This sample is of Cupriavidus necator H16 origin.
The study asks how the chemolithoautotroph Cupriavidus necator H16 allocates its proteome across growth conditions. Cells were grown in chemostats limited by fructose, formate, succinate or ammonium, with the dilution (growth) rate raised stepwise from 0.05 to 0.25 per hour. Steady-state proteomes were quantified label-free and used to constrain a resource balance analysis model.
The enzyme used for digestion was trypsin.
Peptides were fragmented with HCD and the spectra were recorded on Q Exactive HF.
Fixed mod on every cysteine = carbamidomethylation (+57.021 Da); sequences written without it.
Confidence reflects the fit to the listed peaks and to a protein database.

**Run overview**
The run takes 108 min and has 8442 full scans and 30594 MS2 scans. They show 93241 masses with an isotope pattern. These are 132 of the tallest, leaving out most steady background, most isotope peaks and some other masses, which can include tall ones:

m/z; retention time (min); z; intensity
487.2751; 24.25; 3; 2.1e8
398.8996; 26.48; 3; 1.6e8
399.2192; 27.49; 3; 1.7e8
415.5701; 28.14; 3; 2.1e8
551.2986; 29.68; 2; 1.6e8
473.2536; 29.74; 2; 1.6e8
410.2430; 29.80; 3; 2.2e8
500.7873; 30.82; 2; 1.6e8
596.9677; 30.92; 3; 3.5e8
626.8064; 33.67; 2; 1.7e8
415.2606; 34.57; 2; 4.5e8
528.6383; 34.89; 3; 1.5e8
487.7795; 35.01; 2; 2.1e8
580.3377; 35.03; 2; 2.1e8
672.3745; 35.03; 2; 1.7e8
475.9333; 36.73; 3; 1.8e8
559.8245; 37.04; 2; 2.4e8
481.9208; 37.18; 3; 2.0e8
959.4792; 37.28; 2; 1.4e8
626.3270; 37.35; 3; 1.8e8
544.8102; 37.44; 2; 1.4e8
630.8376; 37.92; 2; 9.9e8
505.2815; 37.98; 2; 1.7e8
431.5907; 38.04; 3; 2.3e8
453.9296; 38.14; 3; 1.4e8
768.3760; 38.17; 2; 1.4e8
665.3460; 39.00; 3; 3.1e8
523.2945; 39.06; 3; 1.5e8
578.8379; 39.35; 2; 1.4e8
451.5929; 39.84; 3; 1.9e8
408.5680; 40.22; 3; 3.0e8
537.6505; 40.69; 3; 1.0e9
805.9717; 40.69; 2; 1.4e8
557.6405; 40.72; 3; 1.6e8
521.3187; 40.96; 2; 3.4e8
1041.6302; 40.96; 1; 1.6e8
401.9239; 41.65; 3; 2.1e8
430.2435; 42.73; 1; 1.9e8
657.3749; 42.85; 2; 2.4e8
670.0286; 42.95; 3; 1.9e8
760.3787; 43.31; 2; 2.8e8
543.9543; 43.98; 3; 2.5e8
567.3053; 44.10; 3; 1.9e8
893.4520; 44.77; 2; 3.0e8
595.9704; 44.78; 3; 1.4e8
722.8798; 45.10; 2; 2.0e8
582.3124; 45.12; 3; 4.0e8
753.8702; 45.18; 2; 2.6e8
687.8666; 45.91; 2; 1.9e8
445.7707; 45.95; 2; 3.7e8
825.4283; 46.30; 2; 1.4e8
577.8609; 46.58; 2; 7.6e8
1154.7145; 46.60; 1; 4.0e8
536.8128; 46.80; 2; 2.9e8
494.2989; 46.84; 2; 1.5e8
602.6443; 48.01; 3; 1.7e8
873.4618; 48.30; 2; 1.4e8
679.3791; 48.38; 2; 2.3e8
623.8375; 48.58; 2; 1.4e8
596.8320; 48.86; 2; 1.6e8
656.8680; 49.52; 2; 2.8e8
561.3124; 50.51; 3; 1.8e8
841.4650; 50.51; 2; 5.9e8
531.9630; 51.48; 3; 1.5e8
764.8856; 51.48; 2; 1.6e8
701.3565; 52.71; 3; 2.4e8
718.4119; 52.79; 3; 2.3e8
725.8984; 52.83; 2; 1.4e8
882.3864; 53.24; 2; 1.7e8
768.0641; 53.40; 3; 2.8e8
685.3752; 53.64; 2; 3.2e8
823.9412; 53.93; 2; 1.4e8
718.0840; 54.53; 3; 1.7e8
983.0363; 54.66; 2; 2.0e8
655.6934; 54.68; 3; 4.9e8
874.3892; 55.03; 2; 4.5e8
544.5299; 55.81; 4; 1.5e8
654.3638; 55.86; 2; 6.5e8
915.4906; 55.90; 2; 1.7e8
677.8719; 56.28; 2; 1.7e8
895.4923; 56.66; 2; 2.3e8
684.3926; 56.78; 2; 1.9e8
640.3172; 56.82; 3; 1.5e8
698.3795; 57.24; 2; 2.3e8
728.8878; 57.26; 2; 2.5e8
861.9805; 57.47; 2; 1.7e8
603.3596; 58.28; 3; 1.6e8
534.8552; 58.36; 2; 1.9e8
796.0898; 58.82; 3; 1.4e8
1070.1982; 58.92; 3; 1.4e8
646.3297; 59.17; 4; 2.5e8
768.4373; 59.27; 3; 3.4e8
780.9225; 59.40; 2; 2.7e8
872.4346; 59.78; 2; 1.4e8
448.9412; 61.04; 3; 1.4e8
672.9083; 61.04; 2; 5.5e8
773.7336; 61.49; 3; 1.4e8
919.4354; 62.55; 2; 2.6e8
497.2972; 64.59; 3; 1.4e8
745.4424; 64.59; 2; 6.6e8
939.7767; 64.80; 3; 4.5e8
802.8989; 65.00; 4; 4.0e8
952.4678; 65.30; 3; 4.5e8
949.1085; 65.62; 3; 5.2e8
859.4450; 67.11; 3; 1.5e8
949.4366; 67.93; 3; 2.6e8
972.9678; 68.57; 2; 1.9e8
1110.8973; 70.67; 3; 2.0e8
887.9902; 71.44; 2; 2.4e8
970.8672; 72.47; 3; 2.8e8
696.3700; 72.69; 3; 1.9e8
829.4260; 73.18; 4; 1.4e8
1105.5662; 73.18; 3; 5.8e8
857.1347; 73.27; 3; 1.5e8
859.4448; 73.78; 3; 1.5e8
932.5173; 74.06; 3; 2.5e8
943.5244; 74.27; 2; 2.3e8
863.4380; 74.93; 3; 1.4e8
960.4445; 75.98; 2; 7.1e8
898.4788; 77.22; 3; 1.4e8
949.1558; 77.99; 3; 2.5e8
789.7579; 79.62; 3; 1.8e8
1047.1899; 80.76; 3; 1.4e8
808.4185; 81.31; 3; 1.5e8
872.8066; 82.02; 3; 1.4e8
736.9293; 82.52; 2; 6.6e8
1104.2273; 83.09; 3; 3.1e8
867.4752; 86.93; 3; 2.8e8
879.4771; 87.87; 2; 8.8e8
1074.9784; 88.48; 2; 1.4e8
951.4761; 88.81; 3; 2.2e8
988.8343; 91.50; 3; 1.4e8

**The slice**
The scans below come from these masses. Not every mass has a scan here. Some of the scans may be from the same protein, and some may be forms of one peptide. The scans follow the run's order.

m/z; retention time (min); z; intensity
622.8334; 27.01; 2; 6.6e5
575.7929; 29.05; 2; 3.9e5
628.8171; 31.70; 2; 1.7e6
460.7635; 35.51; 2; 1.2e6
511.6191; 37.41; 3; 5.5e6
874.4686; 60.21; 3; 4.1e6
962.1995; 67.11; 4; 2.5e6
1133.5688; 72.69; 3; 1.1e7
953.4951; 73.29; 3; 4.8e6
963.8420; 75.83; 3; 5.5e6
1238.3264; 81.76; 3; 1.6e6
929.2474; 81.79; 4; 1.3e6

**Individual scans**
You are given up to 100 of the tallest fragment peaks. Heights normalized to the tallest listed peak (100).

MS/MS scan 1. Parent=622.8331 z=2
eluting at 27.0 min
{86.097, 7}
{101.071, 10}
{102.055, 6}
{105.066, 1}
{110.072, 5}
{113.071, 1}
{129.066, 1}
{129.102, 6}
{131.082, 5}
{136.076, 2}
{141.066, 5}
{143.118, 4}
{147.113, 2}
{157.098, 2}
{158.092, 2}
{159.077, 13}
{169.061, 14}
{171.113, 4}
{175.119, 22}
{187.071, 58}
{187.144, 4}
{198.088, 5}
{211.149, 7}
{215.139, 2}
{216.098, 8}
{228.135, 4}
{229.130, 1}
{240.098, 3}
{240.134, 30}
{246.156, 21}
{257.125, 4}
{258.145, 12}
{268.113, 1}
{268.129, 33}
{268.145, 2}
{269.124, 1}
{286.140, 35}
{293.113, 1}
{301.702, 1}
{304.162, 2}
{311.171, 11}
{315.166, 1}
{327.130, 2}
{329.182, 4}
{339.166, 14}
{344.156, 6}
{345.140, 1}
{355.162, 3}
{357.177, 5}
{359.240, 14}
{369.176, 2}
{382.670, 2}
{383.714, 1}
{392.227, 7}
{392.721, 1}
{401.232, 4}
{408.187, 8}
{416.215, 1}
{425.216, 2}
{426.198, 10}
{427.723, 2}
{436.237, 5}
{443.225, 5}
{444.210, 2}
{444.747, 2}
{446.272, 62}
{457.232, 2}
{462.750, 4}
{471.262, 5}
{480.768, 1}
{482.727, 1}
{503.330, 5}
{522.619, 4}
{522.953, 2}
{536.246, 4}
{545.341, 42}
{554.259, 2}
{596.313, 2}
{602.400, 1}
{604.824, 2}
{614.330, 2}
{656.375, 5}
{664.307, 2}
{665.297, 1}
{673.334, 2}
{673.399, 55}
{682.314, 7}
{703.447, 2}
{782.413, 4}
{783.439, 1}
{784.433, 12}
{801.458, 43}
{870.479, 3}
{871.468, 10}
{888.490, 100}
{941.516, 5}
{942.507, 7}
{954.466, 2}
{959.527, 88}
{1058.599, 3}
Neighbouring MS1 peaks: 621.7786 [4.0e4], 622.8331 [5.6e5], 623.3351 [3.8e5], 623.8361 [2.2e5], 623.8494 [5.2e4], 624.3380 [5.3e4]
Proposed peptide: EGVASQQVSLAR
Confidence: 0.99
Alternative assignments: none found
Explained peaks: y8 = 888.490; y9 = 959.527; y4 = 446.272; b2 = 187.071; y6 = 673.399; y7 = 801.458; y5 = 545.341; b3 = 286.140; b3-H2O = 268.129; y1 = 175.119; y2 = 246.156; b4-H2O = 339.166; y3 = 359.240; b2-H2O = 169.061; a2 = 159.077; a3 = 258.145; y7-NH3 = 784.433; imm. Q = 101.071; y8-NH3 = 871.468; b5-H2O = 426.198; internal SQ = 216.098; imm. L/I = 86.097; y9-NH3 = 942.507; y7-H2O 2+ = 392.227; b7-H2O = 682.314; internal GV-CO = 129.102; internal SQQ = 344.156; a1 = 102.055; y8-NH3 2+ = 436.237; b4 = 357.177; y6-NH3 = 656.375; internal SQ-H2O = 198.088; y9-H2O = 941.516; y9-H2O 2+ = 471.262; internal SQQV = 443.225; y7 2+ = 401.232; internal VA-CO = 143.118; internal QQ = 257.125; internal QV = 228.135; internal VA = 171.113; a4 = 329.182; y10 = 1058.599; y8-H2O = 870.479; b6-H2O = 554.259; y1-NH3 = 158.092; internal GV = 157.098; b5 = 444.210; y8 2+ = 444.747; y2-NH3 = 229.130; y7-NH3 2+ = 392.721; internal QVS = 315.166; a5 = 416.215

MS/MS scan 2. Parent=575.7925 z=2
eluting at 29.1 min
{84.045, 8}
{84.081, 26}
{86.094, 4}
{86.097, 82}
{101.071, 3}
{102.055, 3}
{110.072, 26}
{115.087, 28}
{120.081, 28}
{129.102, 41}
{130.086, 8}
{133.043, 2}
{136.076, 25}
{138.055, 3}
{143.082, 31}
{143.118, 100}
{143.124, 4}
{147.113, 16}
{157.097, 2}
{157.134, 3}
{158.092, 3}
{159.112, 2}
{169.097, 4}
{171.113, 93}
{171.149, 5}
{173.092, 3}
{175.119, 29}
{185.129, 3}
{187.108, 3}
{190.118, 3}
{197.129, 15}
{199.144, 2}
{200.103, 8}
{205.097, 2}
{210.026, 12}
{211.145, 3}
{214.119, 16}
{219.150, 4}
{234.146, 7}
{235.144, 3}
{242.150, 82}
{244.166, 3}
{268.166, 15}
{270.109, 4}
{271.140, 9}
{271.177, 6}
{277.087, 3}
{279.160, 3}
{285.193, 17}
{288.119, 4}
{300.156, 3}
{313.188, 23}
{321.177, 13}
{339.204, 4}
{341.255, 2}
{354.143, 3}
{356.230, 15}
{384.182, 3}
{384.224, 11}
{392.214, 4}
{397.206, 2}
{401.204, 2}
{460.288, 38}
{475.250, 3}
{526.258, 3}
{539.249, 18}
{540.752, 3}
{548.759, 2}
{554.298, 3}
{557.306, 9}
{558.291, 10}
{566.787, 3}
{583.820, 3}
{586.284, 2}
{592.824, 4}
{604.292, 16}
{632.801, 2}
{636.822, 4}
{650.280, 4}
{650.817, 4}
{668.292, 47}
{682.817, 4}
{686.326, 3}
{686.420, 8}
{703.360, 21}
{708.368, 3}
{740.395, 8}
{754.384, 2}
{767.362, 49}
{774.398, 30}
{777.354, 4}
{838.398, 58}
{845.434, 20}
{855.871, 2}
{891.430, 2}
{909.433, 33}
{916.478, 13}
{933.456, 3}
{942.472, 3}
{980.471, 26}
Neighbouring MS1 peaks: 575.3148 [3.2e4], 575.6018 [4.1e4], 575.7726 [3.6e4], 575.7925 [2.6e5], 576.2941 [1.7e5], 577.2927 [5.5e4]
Proposed peptide: GLAAAVEM[Oxidation]ASSK
Confidence: 0.99
Alternative assignments: none found
Explained peaks: a2 = 143.118; b2 = 171.113; imm. L/I = 86.097; b3 = 242.150; y8 = 838.398; y7 = 767.362; y6 = 668.292; y1-H2O = 129.102; y9 = 909.433; internal AA = 143.082; y8-CH4SO = 774.398; internal AA-CO = 115.087; y10 = 980.471; imm. K-NH3 = 84.081; b4 = 313.188; y7-CH4SO = 703.360; y9-CH4SO = 845.434; y5 = 539.249; a4 = 285.193; y1 = 147.113; y6-CH4SO = 604.292; internal AAA = 214.119; a5 = 356.230; y10-CH4SO = 916.478; y3 = 321.177; b5 = 384.224; y1-NH3 = 130.086; imm. E-H2O = 84.045; y2 = 234.146; y6-H2O = 650.280; y4 = 392.214; internal LA-CO = 157.134; internal LA = 185.129; y5-CH4SO = 475.250; internal EM[Oxidation] = 277.087; internal AVE = 300.156; imm. E = 102.055; p-H2O 2+ = 566.787; y7 2+ = 384.182; y9-H2O = 891.430

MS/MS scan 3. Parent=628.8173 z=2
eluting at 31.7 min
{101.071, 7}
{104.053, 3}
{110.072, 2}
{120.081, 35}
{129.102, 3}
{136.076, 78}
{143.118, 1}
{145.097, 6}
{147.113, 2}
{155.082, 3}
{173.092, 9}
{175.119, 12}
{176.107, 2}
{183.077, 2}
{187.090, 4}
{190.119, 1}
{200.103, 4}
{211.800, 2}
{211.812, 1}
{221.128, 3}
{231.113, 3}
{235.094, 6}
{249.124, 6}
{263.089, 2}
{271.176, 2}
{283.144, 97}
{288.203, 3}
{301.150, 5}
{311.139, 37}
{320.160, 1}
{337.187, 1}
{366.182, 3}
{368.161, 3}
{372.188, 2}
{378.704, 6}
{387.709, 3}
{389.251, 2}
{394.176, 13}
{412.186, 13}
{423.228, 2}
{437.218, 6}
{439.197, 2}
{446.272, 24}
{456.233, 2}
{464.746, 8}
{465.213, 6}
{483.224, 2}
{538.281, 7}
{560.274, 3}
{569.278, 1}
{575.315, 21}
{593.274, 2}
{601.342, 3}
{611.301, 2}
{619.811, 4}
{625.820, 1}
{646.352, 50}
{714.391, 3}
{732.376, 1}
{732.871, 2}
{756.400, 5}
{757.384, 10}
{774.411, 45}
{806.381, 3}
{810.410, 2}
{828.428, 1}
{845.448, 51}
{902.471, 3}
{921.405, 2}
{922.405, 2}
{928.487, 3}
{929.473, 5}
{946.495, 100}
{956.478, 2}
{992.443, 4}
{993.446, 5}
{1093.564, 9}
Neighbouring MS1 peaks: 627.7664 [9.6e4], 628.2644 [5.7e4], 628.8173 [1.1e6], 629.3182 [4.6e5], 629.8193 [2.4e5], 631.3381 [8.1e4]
Proposed peptide: YFTAQAEGTLR
Confidence: 0.99
Alternative assignments: none found
Explained peaks: y9 = 946.495; a2 = 283.144; imm. Y = 136.076; y8 = 845.448; y6 = 646.352; y7 = 774.411; b2 = 311.139; imm. F = 120.081; y4 = 446.272; y5 = 575.315; b3-H2O = 394.176; b3 = 412.186; y1 = 175.119; y7-NH3 = 757.384; internal TA = 173.092; y10 = 1093.564; y9-H2O 2+ = 464.746; imm. Q = 101.071; y10-H2O 2+ = 538.281; y7-H2O 2+ = 378.704; b4-H2O = 465.213; internal TA-CO = 145.097; internal FT = 249.124; y7-H2O = 756.400; internal TAQ = 301.150; y9-NH3 = 929.473; internal AQ = 200.103; p-H2O 2+ = 619.811; y9-H2O = 928.487; y2 = 288.203; internal FT-CO = 221.128; y7 2+ = 387.709; internal FT-H2O = 231.113; internal TA-H2O = 155.082; b4 = 483.224; internal TAQA = 372.188; y3 = 389.251; b5-H2O = 593.274; y2-NH3 = 271.176; y8 2+ = 423.228; y8-NH3 = 828.428; internal FTA = 320.160

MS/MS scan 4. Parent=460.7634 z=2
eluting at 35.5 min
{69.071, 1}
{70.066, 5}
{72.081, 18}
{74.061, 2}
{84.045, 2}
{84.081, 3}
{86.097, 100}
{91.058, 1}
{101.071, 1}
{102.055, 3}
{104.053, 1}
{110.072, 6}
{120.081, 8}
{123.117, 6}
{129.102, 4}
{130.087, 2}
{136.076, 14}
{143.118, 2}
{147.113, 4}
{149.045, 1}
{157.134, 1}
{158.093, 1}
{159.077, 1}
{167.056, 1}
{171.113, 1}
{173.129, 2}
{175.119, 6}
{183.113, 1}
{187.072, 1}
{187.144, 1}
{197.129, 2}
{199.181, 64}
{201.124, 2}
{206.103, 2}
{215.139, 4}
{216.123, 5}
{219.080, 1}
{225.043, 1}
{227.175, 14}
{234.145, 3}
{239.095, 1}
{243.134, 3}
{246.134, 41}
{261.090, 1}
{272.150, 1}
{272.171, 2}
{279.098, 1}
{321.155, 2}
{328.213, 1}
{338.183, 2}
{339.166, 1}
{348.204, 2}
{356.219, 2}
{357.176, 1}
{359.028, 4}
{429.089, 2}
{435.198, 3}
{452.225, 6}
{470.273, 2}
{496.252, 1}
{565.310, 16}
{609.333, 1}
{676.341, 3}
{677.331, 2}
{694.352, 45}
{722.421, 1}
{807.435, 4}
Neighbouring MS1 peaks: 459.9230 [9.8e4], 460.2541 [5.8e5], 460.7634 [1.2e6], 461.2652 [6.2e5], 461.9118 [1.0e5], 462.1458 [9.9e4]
Proposed peptide: LIEINYR
Confidence: 0.99
Alternative assignments: none found
Explained peaks: imm. L/I = 86.097; a2 = 199.181; y5 = 694.352; y4 = 565.310; b2 = 227.175; imm. Y = 136.076; y1 = 175.119; y3 = 452.225; y6 = 807.435; internal IE-CO = 215.139; internal IE = 243.134; y3-NH3 = 435.198; y5-H2O = 676.341; imm. E = 102.055; imm. E-H2O = 84.045; y2 = 338.183; b3 = 356.219; y2-NH3 = 321.155; y5-NH3 = 677.331; internal EIN = 357.176; y5-NH3 2+ = 339.166; y1-NH3 = 158.093

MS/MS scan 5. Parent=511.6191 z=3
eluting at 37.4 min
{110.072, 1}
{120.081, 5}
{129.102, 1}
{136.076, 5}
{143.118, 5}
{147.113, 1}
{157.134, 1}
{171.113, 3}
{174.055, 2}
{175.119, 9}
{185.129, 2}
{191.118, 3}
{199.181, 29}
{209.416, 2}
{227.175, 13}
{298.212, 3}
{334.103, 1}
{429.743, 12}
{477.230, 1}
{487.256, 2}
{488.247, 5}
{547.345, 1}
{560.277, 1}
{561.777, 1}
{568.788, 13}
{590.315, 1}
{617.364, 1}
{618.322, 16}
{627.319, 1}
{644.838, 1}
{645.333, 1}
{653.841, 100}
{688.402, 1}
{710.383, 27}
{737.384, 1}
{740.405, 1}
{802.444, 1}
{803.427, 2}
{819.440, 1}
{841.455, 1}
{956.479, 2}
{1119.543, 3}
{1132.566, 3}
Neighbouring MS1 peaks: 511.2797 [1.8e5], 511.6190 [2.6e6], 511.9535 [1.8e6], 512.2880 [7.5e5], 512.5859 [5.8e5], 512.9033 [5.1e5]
Proposed peptide: ILAVYDTLRPSER
Confidence: 0.99
Alternative assignments: none found
Explained peaks: y11 2+ = 653.841; a2 = 199.181; y12 2+ = 710.383; y10 2+ = 618.322; y9 2+ = 568.788; b2 = 227.175; y7 2+ = 429.743; y1 = 175.119; y4 = 488.247; internal AV-CO = 143.118; imm. Y = 136.076; b3 = 298.212; y9-NH3 = 1119.543; internal AV = 171.113; y8-NH3 = 956.479; y8 2+ = 487.256; internal LA = 185.129; y11-NH3 2+ = 645.333; y7-NH3 = 841.455; internal LA-CO = 157.134; y5-NH3 = 627.319; y9-NH3 2+ = 560.277; y11-H2O 2+ = 644.838; y6-NH3 = 740.405

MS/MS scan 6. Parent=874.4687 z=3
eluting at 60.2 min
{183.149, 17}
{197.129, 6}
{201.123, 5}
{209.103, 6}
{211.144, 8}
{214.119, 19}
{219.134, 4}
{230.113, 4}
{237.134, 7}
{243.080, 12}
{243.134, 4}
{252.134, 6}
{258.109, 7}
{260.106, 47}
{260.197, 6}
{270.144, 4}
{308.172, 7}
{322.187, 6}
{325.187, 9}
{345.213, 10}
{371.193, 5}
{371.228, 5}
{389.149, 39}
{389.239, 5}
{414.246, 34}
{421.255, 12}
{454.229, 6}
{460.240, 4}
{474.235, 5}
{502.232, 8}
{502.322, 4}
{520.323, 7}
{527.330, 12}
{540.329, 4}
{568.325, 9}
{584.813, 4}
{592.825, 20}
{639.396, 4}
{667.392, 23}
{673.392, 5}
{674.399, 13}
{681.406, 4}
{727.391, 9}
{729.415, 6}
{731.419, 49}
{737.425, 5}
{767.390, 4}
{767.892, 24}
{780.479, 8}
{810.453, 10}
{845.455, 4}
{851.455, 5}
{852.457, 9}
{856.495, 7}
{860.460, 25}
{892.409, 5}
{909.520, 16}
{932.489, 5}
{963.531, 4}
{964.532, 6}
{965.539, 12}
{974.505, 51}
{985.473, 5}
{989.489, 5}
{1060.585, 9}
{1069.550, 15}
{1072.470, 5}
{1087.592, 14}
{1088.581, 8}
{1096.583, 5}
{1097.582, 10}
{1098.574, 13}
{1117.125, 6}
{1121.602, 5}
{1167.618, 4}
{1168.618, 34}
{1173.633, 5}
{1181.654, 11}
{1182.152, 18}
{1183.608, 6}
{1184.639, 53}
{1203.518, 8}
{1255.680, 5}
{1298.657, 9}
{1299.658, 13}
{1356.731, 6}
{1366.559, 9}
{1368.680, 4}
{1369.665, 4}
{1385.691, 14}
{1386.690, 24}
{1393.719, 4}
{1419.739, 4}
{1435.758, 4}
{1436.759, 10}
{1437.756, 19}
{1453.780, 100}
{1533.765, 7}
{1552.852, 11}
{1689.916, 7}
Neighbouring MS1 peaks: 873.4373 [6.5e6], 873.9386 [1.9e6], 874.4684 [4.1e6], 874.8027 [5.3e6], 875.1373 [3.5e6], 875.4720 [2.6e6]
Proposed peptide: MQEIFVLAHVPTAPINEGFLPAAR
Confidence: 0.99
Alternative assignments: none found
Explained peaks: y14 = 1453.780; y11 = 1184.639; y9 = 974.505; y7 = 731.419; b2 = 260.106; b3 = 389.149; b10 = 1168.618; y4 = 414.246; y8 = 860.460; y11 2+ = 592.825; b13 = 1437.756; y22 2+ isotope = 1182.152; internal PI-CO = 183.149; b9 = 1069.550; y10 = 1087.592; y6 = 674.399; b2-NH3 = 243.080; internal VLAH = 421.255; y5 = 527.330; y15 = 1552.852; y22 2+ = 1181.654; y14-NH3 = 1436.759; internal PIN = 325.187; y20 2+ = 1060.585; y14 2+ = 727.391; internal PI = 211.144; b4 = 502.232; internal QE = 258.109; internal HV = 237.134; y16 = 1689.916; internal AHV = 308.172; internal AH = 209.103; internal PTA-H2O = 252.134; internal PINE = 454.229; y13 = 1356.731; internal VP = 197.129; internal LAH = 322.187; y21 2+ = 1117.125; b8 = 932.489; y12 = 1255.680; internal QEI = 371.193; a4 = 474.235; y11-NH3 = 1167.618; b13-H2O = 1419.739; y14-H2O = 1435.758; y16 2+ = 845.455; internal EI = 243.134; internal PTA = 270.144; internal QE-CO = 230.113; b10 2+ = 584.813

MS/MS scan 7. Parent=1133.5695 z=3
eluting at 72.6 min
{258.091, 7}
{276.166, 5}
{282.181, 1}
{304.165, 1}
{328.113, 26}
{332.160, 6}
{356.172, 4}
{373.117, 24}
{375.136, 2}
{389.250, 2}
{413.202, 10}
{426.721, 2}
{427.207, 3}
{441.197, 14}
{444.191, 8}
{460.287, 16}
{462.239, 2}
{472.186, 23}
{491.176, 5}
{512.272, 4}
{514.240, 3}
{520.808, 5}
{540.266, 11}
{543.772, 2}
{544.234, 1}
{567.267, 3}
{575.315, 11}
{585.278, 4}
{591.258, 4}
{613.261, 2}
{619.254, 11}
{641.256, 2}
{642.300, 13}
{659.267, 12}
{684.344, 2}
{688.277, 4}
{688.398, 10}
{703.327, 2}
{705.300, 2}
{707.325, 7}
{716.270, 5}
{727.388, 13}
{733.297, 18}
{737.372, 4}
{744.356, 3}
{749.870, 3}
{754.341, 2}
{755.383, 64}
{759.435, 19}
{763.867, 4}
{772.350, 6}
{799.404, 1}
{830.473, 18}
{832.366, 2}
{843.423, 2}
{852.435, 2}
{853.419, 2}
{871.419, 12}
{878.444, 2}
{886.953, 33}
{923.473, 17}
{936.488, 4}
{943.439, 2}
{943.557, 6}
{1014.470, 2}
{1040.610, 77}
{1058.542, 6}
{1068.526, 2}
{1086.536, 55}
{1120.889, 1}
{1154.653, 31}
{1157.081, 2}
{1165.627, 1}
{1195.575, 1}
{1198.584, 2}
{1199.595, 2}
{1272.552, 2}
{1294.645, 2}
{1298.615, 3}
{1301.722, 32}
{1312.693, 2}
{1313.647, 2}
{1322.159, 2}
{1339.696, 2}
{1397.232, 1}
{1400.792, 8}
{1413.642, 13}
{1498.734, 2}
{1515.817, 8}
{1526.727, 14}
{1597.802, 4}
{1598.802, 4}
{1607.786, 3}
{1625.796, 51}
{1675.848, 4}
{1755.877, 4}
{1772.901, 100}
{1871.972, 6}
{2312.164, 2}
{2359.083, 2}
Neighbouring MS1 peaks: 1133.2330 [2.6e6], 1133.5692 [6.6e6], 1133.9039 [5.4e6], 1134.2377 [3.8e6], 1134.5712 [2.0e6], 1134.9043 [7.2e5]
Proposed peptide: AHFASAGLPAYPDDIVPCDVFNPLAAIDAITR with an M+1 precursor
Confidence: 0.99
Alternative assignments: none found
Explained peaks: y16 = 1772.901; y10 = 1040.610; b8 = 755.383; b11 = 1086.536; b16 = 1625.796; y16 2+ = 886.953; y12 = 1301.722; y11 = 1154.653; internal PDD = 328.113; internal PCD = 373.117; internal VPCD = 472.186; y7 = 759.435; internal PCDVFN = 733.297; y8 = 830.473; b10 = 923.473; y4 = 460.287; b15 = 1526.727; internal PDDI = 441.197; b14 = 1413.642; a8 = 727.388; b7 = 642.300; internal PAYPDD = 659.267; internal PCDVF = 619.254; internal PDDIV = 540.266; y5 = 575.315; y6 = 688.398; y14 = 1515.817; y13 = 1400.792; b14 2+ = 707.325; internal PC = 258.091; y9 = 943.557; y17 = 1871.972; a11 = 1058.542; internal PAY = 332.160; y2 = 276.166; internal YPDD = 491.176; y10 2+ = 520.808; b8-H2O = 737.372; y16-NH3 = 1755.877; b6 = 585.278; b3 = 356.172; a16 isotope = 1598.802; b15 2+ = 763.867; y15 = 1675.848; y17 2+ = 936.488; a16 = 1597.802; b6-H2O = 567.267; b4 = 427.207; b13 = 1298.615; b16-H2O = 1607.786; b5 = 514.240; y16-NH3 2+ = 878.444; b9 = 852.435; y3 = 389.250; b11 2+ = 543.772; y24 2+ = 1322.159; y24-NH3 2+ = 1313.647; a15 = 1498.734; b11-H2O = 1068.526; b10 2+ = 462.239; b9 2+ = 426.721; y21 = 2312.164; internal CDV = 375.136; internal LPA = 282.181

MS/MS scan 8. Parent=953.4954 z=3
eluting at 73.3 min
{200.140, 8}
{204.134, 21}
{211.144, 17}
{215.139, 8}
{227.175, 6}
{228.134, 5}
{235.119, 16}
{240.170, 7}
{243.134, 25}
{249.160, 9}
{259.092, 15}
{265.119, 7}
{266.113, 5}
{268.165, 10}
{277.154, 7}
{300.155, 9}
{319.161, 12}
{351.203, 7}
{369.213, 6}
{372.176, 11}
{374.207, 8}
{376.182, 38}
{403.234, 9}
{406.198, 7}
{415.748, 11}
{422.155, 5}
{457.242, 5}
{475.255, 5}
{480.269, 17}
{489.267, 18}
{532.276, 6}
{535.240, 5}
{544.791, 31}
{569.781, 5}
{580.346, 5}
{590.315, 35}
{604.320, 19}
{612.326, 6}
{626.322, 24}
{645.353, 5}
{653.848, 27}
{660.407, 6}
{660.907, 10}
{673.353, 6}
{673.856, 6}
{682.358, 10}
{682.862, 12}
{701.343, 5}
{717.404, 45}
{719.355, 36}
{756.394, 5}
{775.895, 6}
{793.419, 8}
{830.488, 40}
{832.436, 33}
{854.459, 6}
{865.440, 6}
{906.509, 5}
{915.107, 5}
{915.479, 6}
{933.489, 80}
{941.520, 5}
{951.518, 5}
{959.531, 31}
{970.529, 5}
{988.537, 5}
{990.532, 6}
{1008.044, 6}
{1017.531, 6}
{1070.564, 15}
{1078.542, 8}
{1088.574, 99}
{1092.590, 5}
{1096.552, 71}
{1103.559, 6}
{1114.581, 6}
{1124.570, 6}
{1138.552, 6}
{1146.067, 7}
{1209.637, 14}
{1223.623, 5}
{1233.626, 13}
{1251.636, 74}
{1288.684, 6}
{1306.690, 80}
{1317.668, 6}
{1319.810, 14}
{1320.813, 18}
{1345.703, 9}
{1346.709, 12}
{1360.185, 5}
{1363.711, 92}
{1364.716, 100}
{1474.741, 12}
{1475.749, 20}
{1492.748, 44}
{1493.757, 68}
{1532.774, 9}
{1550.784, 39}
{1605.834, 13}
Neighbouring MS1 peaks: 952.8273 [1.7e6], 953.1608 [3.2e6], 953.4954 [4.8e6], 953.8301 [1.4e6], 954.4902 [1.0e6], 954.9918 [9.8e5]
Proposed peptide: HPGQALLLEEYLEGPLYTLETLGDGK with an M+2 precursor
Confidence: 0.99
Alternative assignments: none found
Explained peaks: b12 = 1364.716; b10 = 1088.574; y13 = 1363.711; y12 = 1306.690; y9 = 933.489; b11 = 1251.636; y10 = 1096.552; b13 = 1493.757; b7 = 717.404; y14 = 1492.748; b8 = 830.488; b14 = 1550.784; y4 = 376.182; y7 = 719.355; y6 = 590.315; y8 = 832.436; b9 = 959.531; b10 2+ = 544.791; y12 2+ = 653.848; internal LE = 243.134; b11 2+ = 626.322; y2 = 204.134; b13-H2O = 1475.749; b6 = 604.320; y5 = 489.267; internal PL = 211.144; b9 2+ = 480.269; b2 = 235.119; internal EE = 259.092; b10-H2O = 1070.564; y11 = 1209.637; b11-H2O = 1233.626; y15 = 1605.834; b12 2+ = 682.862; b12-H2O = 1346.709; y14-H2O = 1474.741; y3 = 319.161; b8 2+ = 415.748; internal LEE = 372.176; y13 2+ = 682.358; internal GPL = 268.165; internal LEG = 300.155; internal YL-CO = 249.160; y13-H2O = 1345.703; b14-H2O = 1532.774; internal TL = 215.139; internal PLY = 374.207; y10-H2O = 1078.542; internal YL = 277.154; internal YT = 265.119; internal EYL = 406.198; internal LL = 227.175; b12-H2O 2+ = 673.856; y9-H2O = 915.479; b14 2+ = 775.895; y12-H2O = 1288.684; y13-H2O 2+ = 673.353; internal EEY = 422.155; internal PLYT = 475.255; b9-H2O = 941.520; internal LEEY = 535.240; y7-H2O = 701.343; internal PGQALL = 580.346

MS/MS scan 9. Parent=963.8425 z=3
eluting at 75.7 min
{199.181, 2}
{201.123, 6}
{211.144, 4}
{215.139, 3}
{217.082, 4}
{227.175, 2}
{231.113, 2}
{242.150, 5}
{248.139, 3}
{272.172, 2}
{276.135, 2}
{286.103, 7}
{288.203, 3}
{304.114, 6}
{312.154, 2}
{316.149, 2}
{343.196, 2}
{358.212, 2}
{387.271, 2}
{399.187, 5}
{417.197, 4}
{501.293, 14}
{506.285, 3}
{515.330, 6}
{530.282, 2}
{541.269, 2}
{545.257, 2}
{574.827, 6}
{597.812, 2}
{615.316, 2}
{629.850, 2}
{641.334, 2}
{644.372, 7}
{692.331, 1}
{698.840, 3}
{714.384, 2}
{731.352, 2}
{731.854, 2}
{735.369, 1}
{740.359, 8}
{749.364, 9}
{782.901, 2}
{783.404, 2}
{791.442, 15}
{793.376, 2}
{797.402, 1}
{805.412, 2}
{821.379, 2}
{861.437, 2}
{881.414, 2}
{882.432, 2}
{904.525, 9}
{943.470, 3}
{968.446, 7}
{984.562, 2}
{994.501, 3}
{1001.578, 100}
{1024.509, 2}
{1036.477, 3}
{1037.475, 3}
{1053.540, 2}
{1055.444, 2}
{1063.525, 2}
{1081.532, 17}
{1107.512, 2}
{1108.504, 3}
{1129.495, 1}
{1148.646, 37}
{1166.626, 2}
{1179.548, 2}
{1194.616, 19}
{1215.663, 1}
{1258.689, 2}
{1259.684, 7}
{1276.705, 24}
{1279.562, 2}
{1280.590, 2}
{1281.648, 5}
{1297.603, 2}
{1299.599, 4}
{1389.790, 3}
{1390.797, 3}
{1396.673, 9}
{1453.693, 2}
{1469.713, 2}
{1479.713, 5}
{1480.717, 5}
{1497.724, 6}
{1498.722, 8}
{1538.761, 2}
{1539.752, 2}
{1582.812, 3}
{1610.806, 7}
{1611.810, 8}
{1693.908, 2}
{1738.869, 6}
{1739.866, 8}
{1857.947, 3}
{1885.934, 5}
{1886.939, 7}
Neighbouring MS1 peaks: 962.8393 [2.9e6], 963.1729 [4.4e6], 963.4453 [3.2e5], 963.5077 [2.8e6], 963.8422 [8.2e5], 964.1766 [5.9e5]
Proposed peptide: SIGDYREFLLSDTLQFPLFEQVLR with an M+3 precursor
Confidence: 0.99
Alternative assignments: none found
Explained peaks: y8 = 1001.578; y9 = 1148.646; y10 = 1276.705; b10 = 1194.616; b9 = 1081.532; y6 = 791.442; y8 2+ = 501.293; b12 = 1396.673; b13 2+ = 749.364; y7 = 904.525; b14 isotope = 1611.810; b13-H2O 2+ = 740.359; b13 isotope = 1498.722; b15 isotope = 1739.866; internal SDT-H2O = 286.103; b16 isotope = 1886.939; b14 = 1610.806; y10-NH3 = 1259.684; y5 = 644.372; b8 = 968.446; y9 2+ = 574.827; b13 = 1497.724; internal SDT = 304.114; y4 = 515.330; b15 = 1738.869; b2 = 201.123; b11 = 1281.648; b13-H2O isotope = 1480.717; internal LQ = 242.150; b16 = 1885.934; b13-H2O = 1479.713; internal PL = 211.144; internal DT = 217.082; internal LSDT = 417.197; b16 2+ = 943.470; y11 isotope = 1390.797; y11 = 1389.790; a16 = 1857.947; internal TL = 215.139; y2 = 288.203; a14 = 1582.812; b12 2+ = 698.840; internal QF-CO = 248.139; b9 2+ = 541.269; internal TLQ = 343.196; y10-H2O 2+ = 629.850; internal QF = 276.135; internal PLFEQ = 615.316; a9 = 1053.540; y10-H2O = 1258.689; internal LSD = 316.149; a10 = 1166.626; b9-H2O = 1063.525; internal FPL = 358.212; y3 = 387.271; b7 = 821.379; internal LL = 227.175; internal LL-CO = 199.181; b11 2+ = 641.334; b10 2+ = 597.812; internal PLFEQV = 714.384; b6 = 692.331

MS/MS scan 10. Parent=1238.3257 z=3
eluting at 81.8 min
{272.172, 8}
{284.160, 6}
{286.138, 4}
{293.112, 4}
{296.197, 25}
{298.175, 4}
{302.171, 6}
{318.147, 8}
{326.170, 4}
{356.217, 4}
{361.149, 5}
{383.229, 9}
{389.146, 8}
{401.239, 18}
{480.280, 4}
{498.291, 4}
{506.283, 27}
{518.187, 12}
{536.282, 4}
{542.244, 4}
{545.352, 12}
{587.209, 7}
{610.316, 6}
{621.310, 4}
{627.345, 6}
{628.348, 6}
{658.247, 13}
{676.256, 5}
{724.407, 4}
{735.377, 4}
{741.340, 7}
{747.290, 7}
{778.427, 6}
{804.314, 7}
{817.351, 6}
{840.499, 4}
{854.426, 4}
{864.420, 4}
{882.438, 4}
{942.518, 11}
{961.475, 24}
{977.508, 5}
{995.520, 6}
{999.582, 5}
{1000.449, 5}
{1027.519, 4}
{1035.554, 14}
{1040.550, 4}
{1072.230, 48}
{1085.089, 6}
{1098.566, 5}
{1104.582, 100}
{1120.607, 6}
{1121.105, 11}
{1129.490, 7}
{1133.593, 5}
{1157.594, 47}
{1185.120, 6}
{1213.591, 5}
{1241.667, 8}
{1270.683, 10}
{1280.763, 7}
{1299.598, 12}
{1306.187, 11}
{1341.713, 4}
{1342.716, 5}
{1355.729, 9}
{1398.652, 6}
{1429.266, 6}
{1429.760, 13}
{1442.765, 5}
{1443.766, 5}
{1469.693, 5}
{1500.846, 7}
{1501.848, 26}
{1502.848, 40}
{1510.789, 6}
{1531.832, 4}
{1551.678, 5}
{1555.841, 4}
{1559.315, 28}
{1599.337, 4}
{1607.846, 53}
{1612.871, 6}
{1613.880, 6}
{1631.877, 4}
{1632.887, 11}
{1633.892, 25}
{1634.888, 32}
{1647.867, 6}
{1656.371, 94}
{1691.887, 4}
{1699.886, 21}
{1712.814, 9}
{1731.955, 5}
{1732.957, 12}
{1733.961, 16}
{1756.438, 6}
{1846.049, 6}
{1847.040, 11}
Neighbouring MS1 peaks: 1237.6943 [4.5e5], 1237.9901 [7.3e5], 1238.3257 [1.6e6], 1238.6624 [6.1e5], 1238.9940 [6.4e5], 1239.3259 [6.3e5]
Proposed peptide: VTLSPPPYFVELEAVWGTGLPASVEAEVLDTIRR with an M+1 precursor
Confidence: 0.99
Alternative assignments: none found
Explained peaks: y30 2+ = 1656.371; y29 2+ = 1607.846; y28 2+ = 1559.315; b3-H2O = 296.197; y31 2+ = 1699.886; b4 = 401.239; y19 2+ = 1035.554; y26 2+ isotope = 1429.760; y4 = 545.352; y24 2+ = 1306.187; y18 2+ = 942.518; y21 2+ isotope = 1121.105; b4-H2O = 383.229; y25 2+ = 1355.729; y23 2+ = 1241.667; y20 2+ = 1085.089; y32 2+ = 1756.438; internal TLS-H2O = 284.160; internal TLS = 302.171; y21 2+ = 1120.607; y26 2+ = 1429.266; y22 2+ = 1185.120; y30-NH3 2+ = 1647.867; y14 2+ = 778.427; y27 2+ = 1510.789; y31 3+ = 1133.593; y14 = 1555.841; b5-H2O = 480.280; y29-NH3 2+ = 1599.337; b5 = 498.291; internal LSP = 298.175

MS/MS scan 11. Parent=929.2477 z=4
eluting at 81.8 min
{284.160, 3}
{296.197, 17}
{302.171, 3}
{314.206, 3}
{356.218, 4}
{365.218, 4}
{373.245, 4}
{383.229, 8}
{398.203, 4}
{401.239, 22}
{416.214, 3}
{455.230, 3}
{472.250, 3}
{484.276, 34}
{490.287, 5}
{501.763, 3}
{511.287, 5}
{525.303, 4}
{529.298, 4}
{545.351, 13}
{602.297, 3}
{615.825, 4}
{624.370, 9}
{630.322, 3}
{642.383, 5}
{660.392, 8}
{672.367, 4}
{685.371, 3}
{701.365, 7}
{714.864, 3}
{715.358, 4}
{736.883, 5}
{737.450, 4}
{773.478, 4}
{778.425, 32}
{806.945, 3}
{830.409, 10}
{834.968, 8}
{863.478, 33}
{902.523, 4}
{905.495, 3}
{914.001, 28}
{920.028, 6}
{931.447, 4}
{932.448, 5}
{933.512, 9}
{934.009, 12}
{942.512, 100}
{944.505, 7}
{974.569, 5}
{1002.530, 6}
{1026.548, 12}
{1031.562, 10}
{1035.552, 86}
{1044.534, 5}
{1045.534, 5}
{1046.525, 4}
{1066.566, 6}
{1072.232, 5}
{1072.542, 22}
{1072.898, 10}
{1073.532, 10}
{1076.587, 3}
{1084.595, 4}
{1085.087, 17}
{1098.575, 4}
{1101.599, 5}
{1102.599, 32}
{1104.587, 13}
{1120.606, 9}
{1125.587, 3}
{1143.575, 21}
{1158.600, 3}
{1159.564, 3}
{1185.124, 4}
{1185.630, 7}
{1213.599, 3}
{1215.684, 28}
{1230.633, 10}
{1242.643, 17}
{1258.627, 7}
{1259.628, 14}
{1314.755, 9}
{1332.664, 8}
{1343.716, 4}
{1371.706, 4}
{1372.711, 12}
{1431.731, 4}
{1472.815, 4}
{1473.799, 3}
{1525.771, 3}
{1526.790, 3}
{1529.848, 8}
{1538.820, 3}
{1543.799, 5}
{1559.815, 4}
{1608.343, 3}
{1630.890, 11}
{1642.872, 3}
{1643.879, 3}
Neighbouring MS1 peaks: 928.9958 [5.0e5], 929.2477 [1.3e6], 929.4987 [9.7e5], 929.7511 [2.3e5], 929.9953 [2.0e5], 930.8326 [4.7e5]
Proposed peptide: VTLSPPPYFVELEAVWGTGLPASVEAEVLDTIRR with an M+2 precursor
Confidence: 0.90
Alternative assignments: none found
Explained peaks: y18 2+ = 942.512; y19 2+ = 1035.552; y16 2+ = 863.478; y14 2+ = 778.425; b10 isotope = 1102.599; y17 2+ = 914.001; b4 = 401.239; y20 2+ = 1085.087; b3-H2O = 296.197; y4 = 545.351; y30 3+ = 1104.587; y19-H2O 2+ = 1026.548; y18-H2O 2+ isotope = 934.009; b11 = 1230.633; y18-H2O 2+ = 933.512; y21 2+ = 1120.606; b4-H2O = 383.229; y15 2+ = 834.968; internal PPPYFV = 701.365; y22 2+ isotope = 1185.630; b9 = 1002.530; b10 = 1101.599; y29 3+ = 1072.232; b14 = 1543.799; b12 = 1343.716; y22 2+ = 1185.124; a4 = 373.245; b3 = 314.206; b15 isotope = 1643.879; internal TLS = 302.171; internal PPPY = 455.230; y12-H2O 2+ = 685.371; internal PPPYF = 602.297; y17-NH3 2+ = 905.495; y14-NH3 = 1538.820; b15 = 1642.872; internal TLS-H2O = 284.160

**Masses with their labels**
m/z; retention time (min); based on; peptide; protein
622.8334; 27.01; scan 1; EGVASQQVSLAR; PHG125
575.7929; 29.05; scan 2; GLAAAVEM[Oxidation]ASSK; PHG125
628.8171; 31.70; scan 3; YFTAQAEGTLR; PHG125
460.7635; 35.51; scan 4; LIEINYR; PHG125
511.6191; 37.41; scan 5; ILAVYDTLRPSER; SIS domain-containing protein (Q0KCF3)
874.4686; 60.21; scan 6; MQEIFVLAHVPTAPINEGFLPAAR; PHG125
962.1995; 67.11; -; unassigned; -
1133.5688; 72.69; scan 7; AHFASAGLPAYPDDIVPCDVFNPLAAIDAITR with an M+1 precursor; PHG125
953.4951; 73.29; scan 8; HPGQALLLEEYLEGPLYTLETLGDGK with an M+2 precursor; PHG125
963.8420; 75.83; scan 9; SIGDYREFLLSDTLQFPLFEQVLR with an M+3 precursor; PHG125
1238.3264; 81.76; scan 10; VTLSPPPYFVELEAVWGTGLPASVEAEVLDTIRR with an M+1 precursor; PHG125
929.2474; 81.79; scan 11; VTLSPPPYFVELEAVWGTGLPASVEAEVLDTIRR with an M+2 precursor; PHG125

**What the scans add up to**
- Scans 1, 2, 3, 4, 6, 7, 8, 9, 10 and 11: 9 peptides of ATP-grasp domain-containing protein (PHG125, Q7WXJ9). These scans cover residues 1-24, 42-73, 157-168, 184-209, 219-252, 273-303, 324-334 and 383-394 of its 401 residues.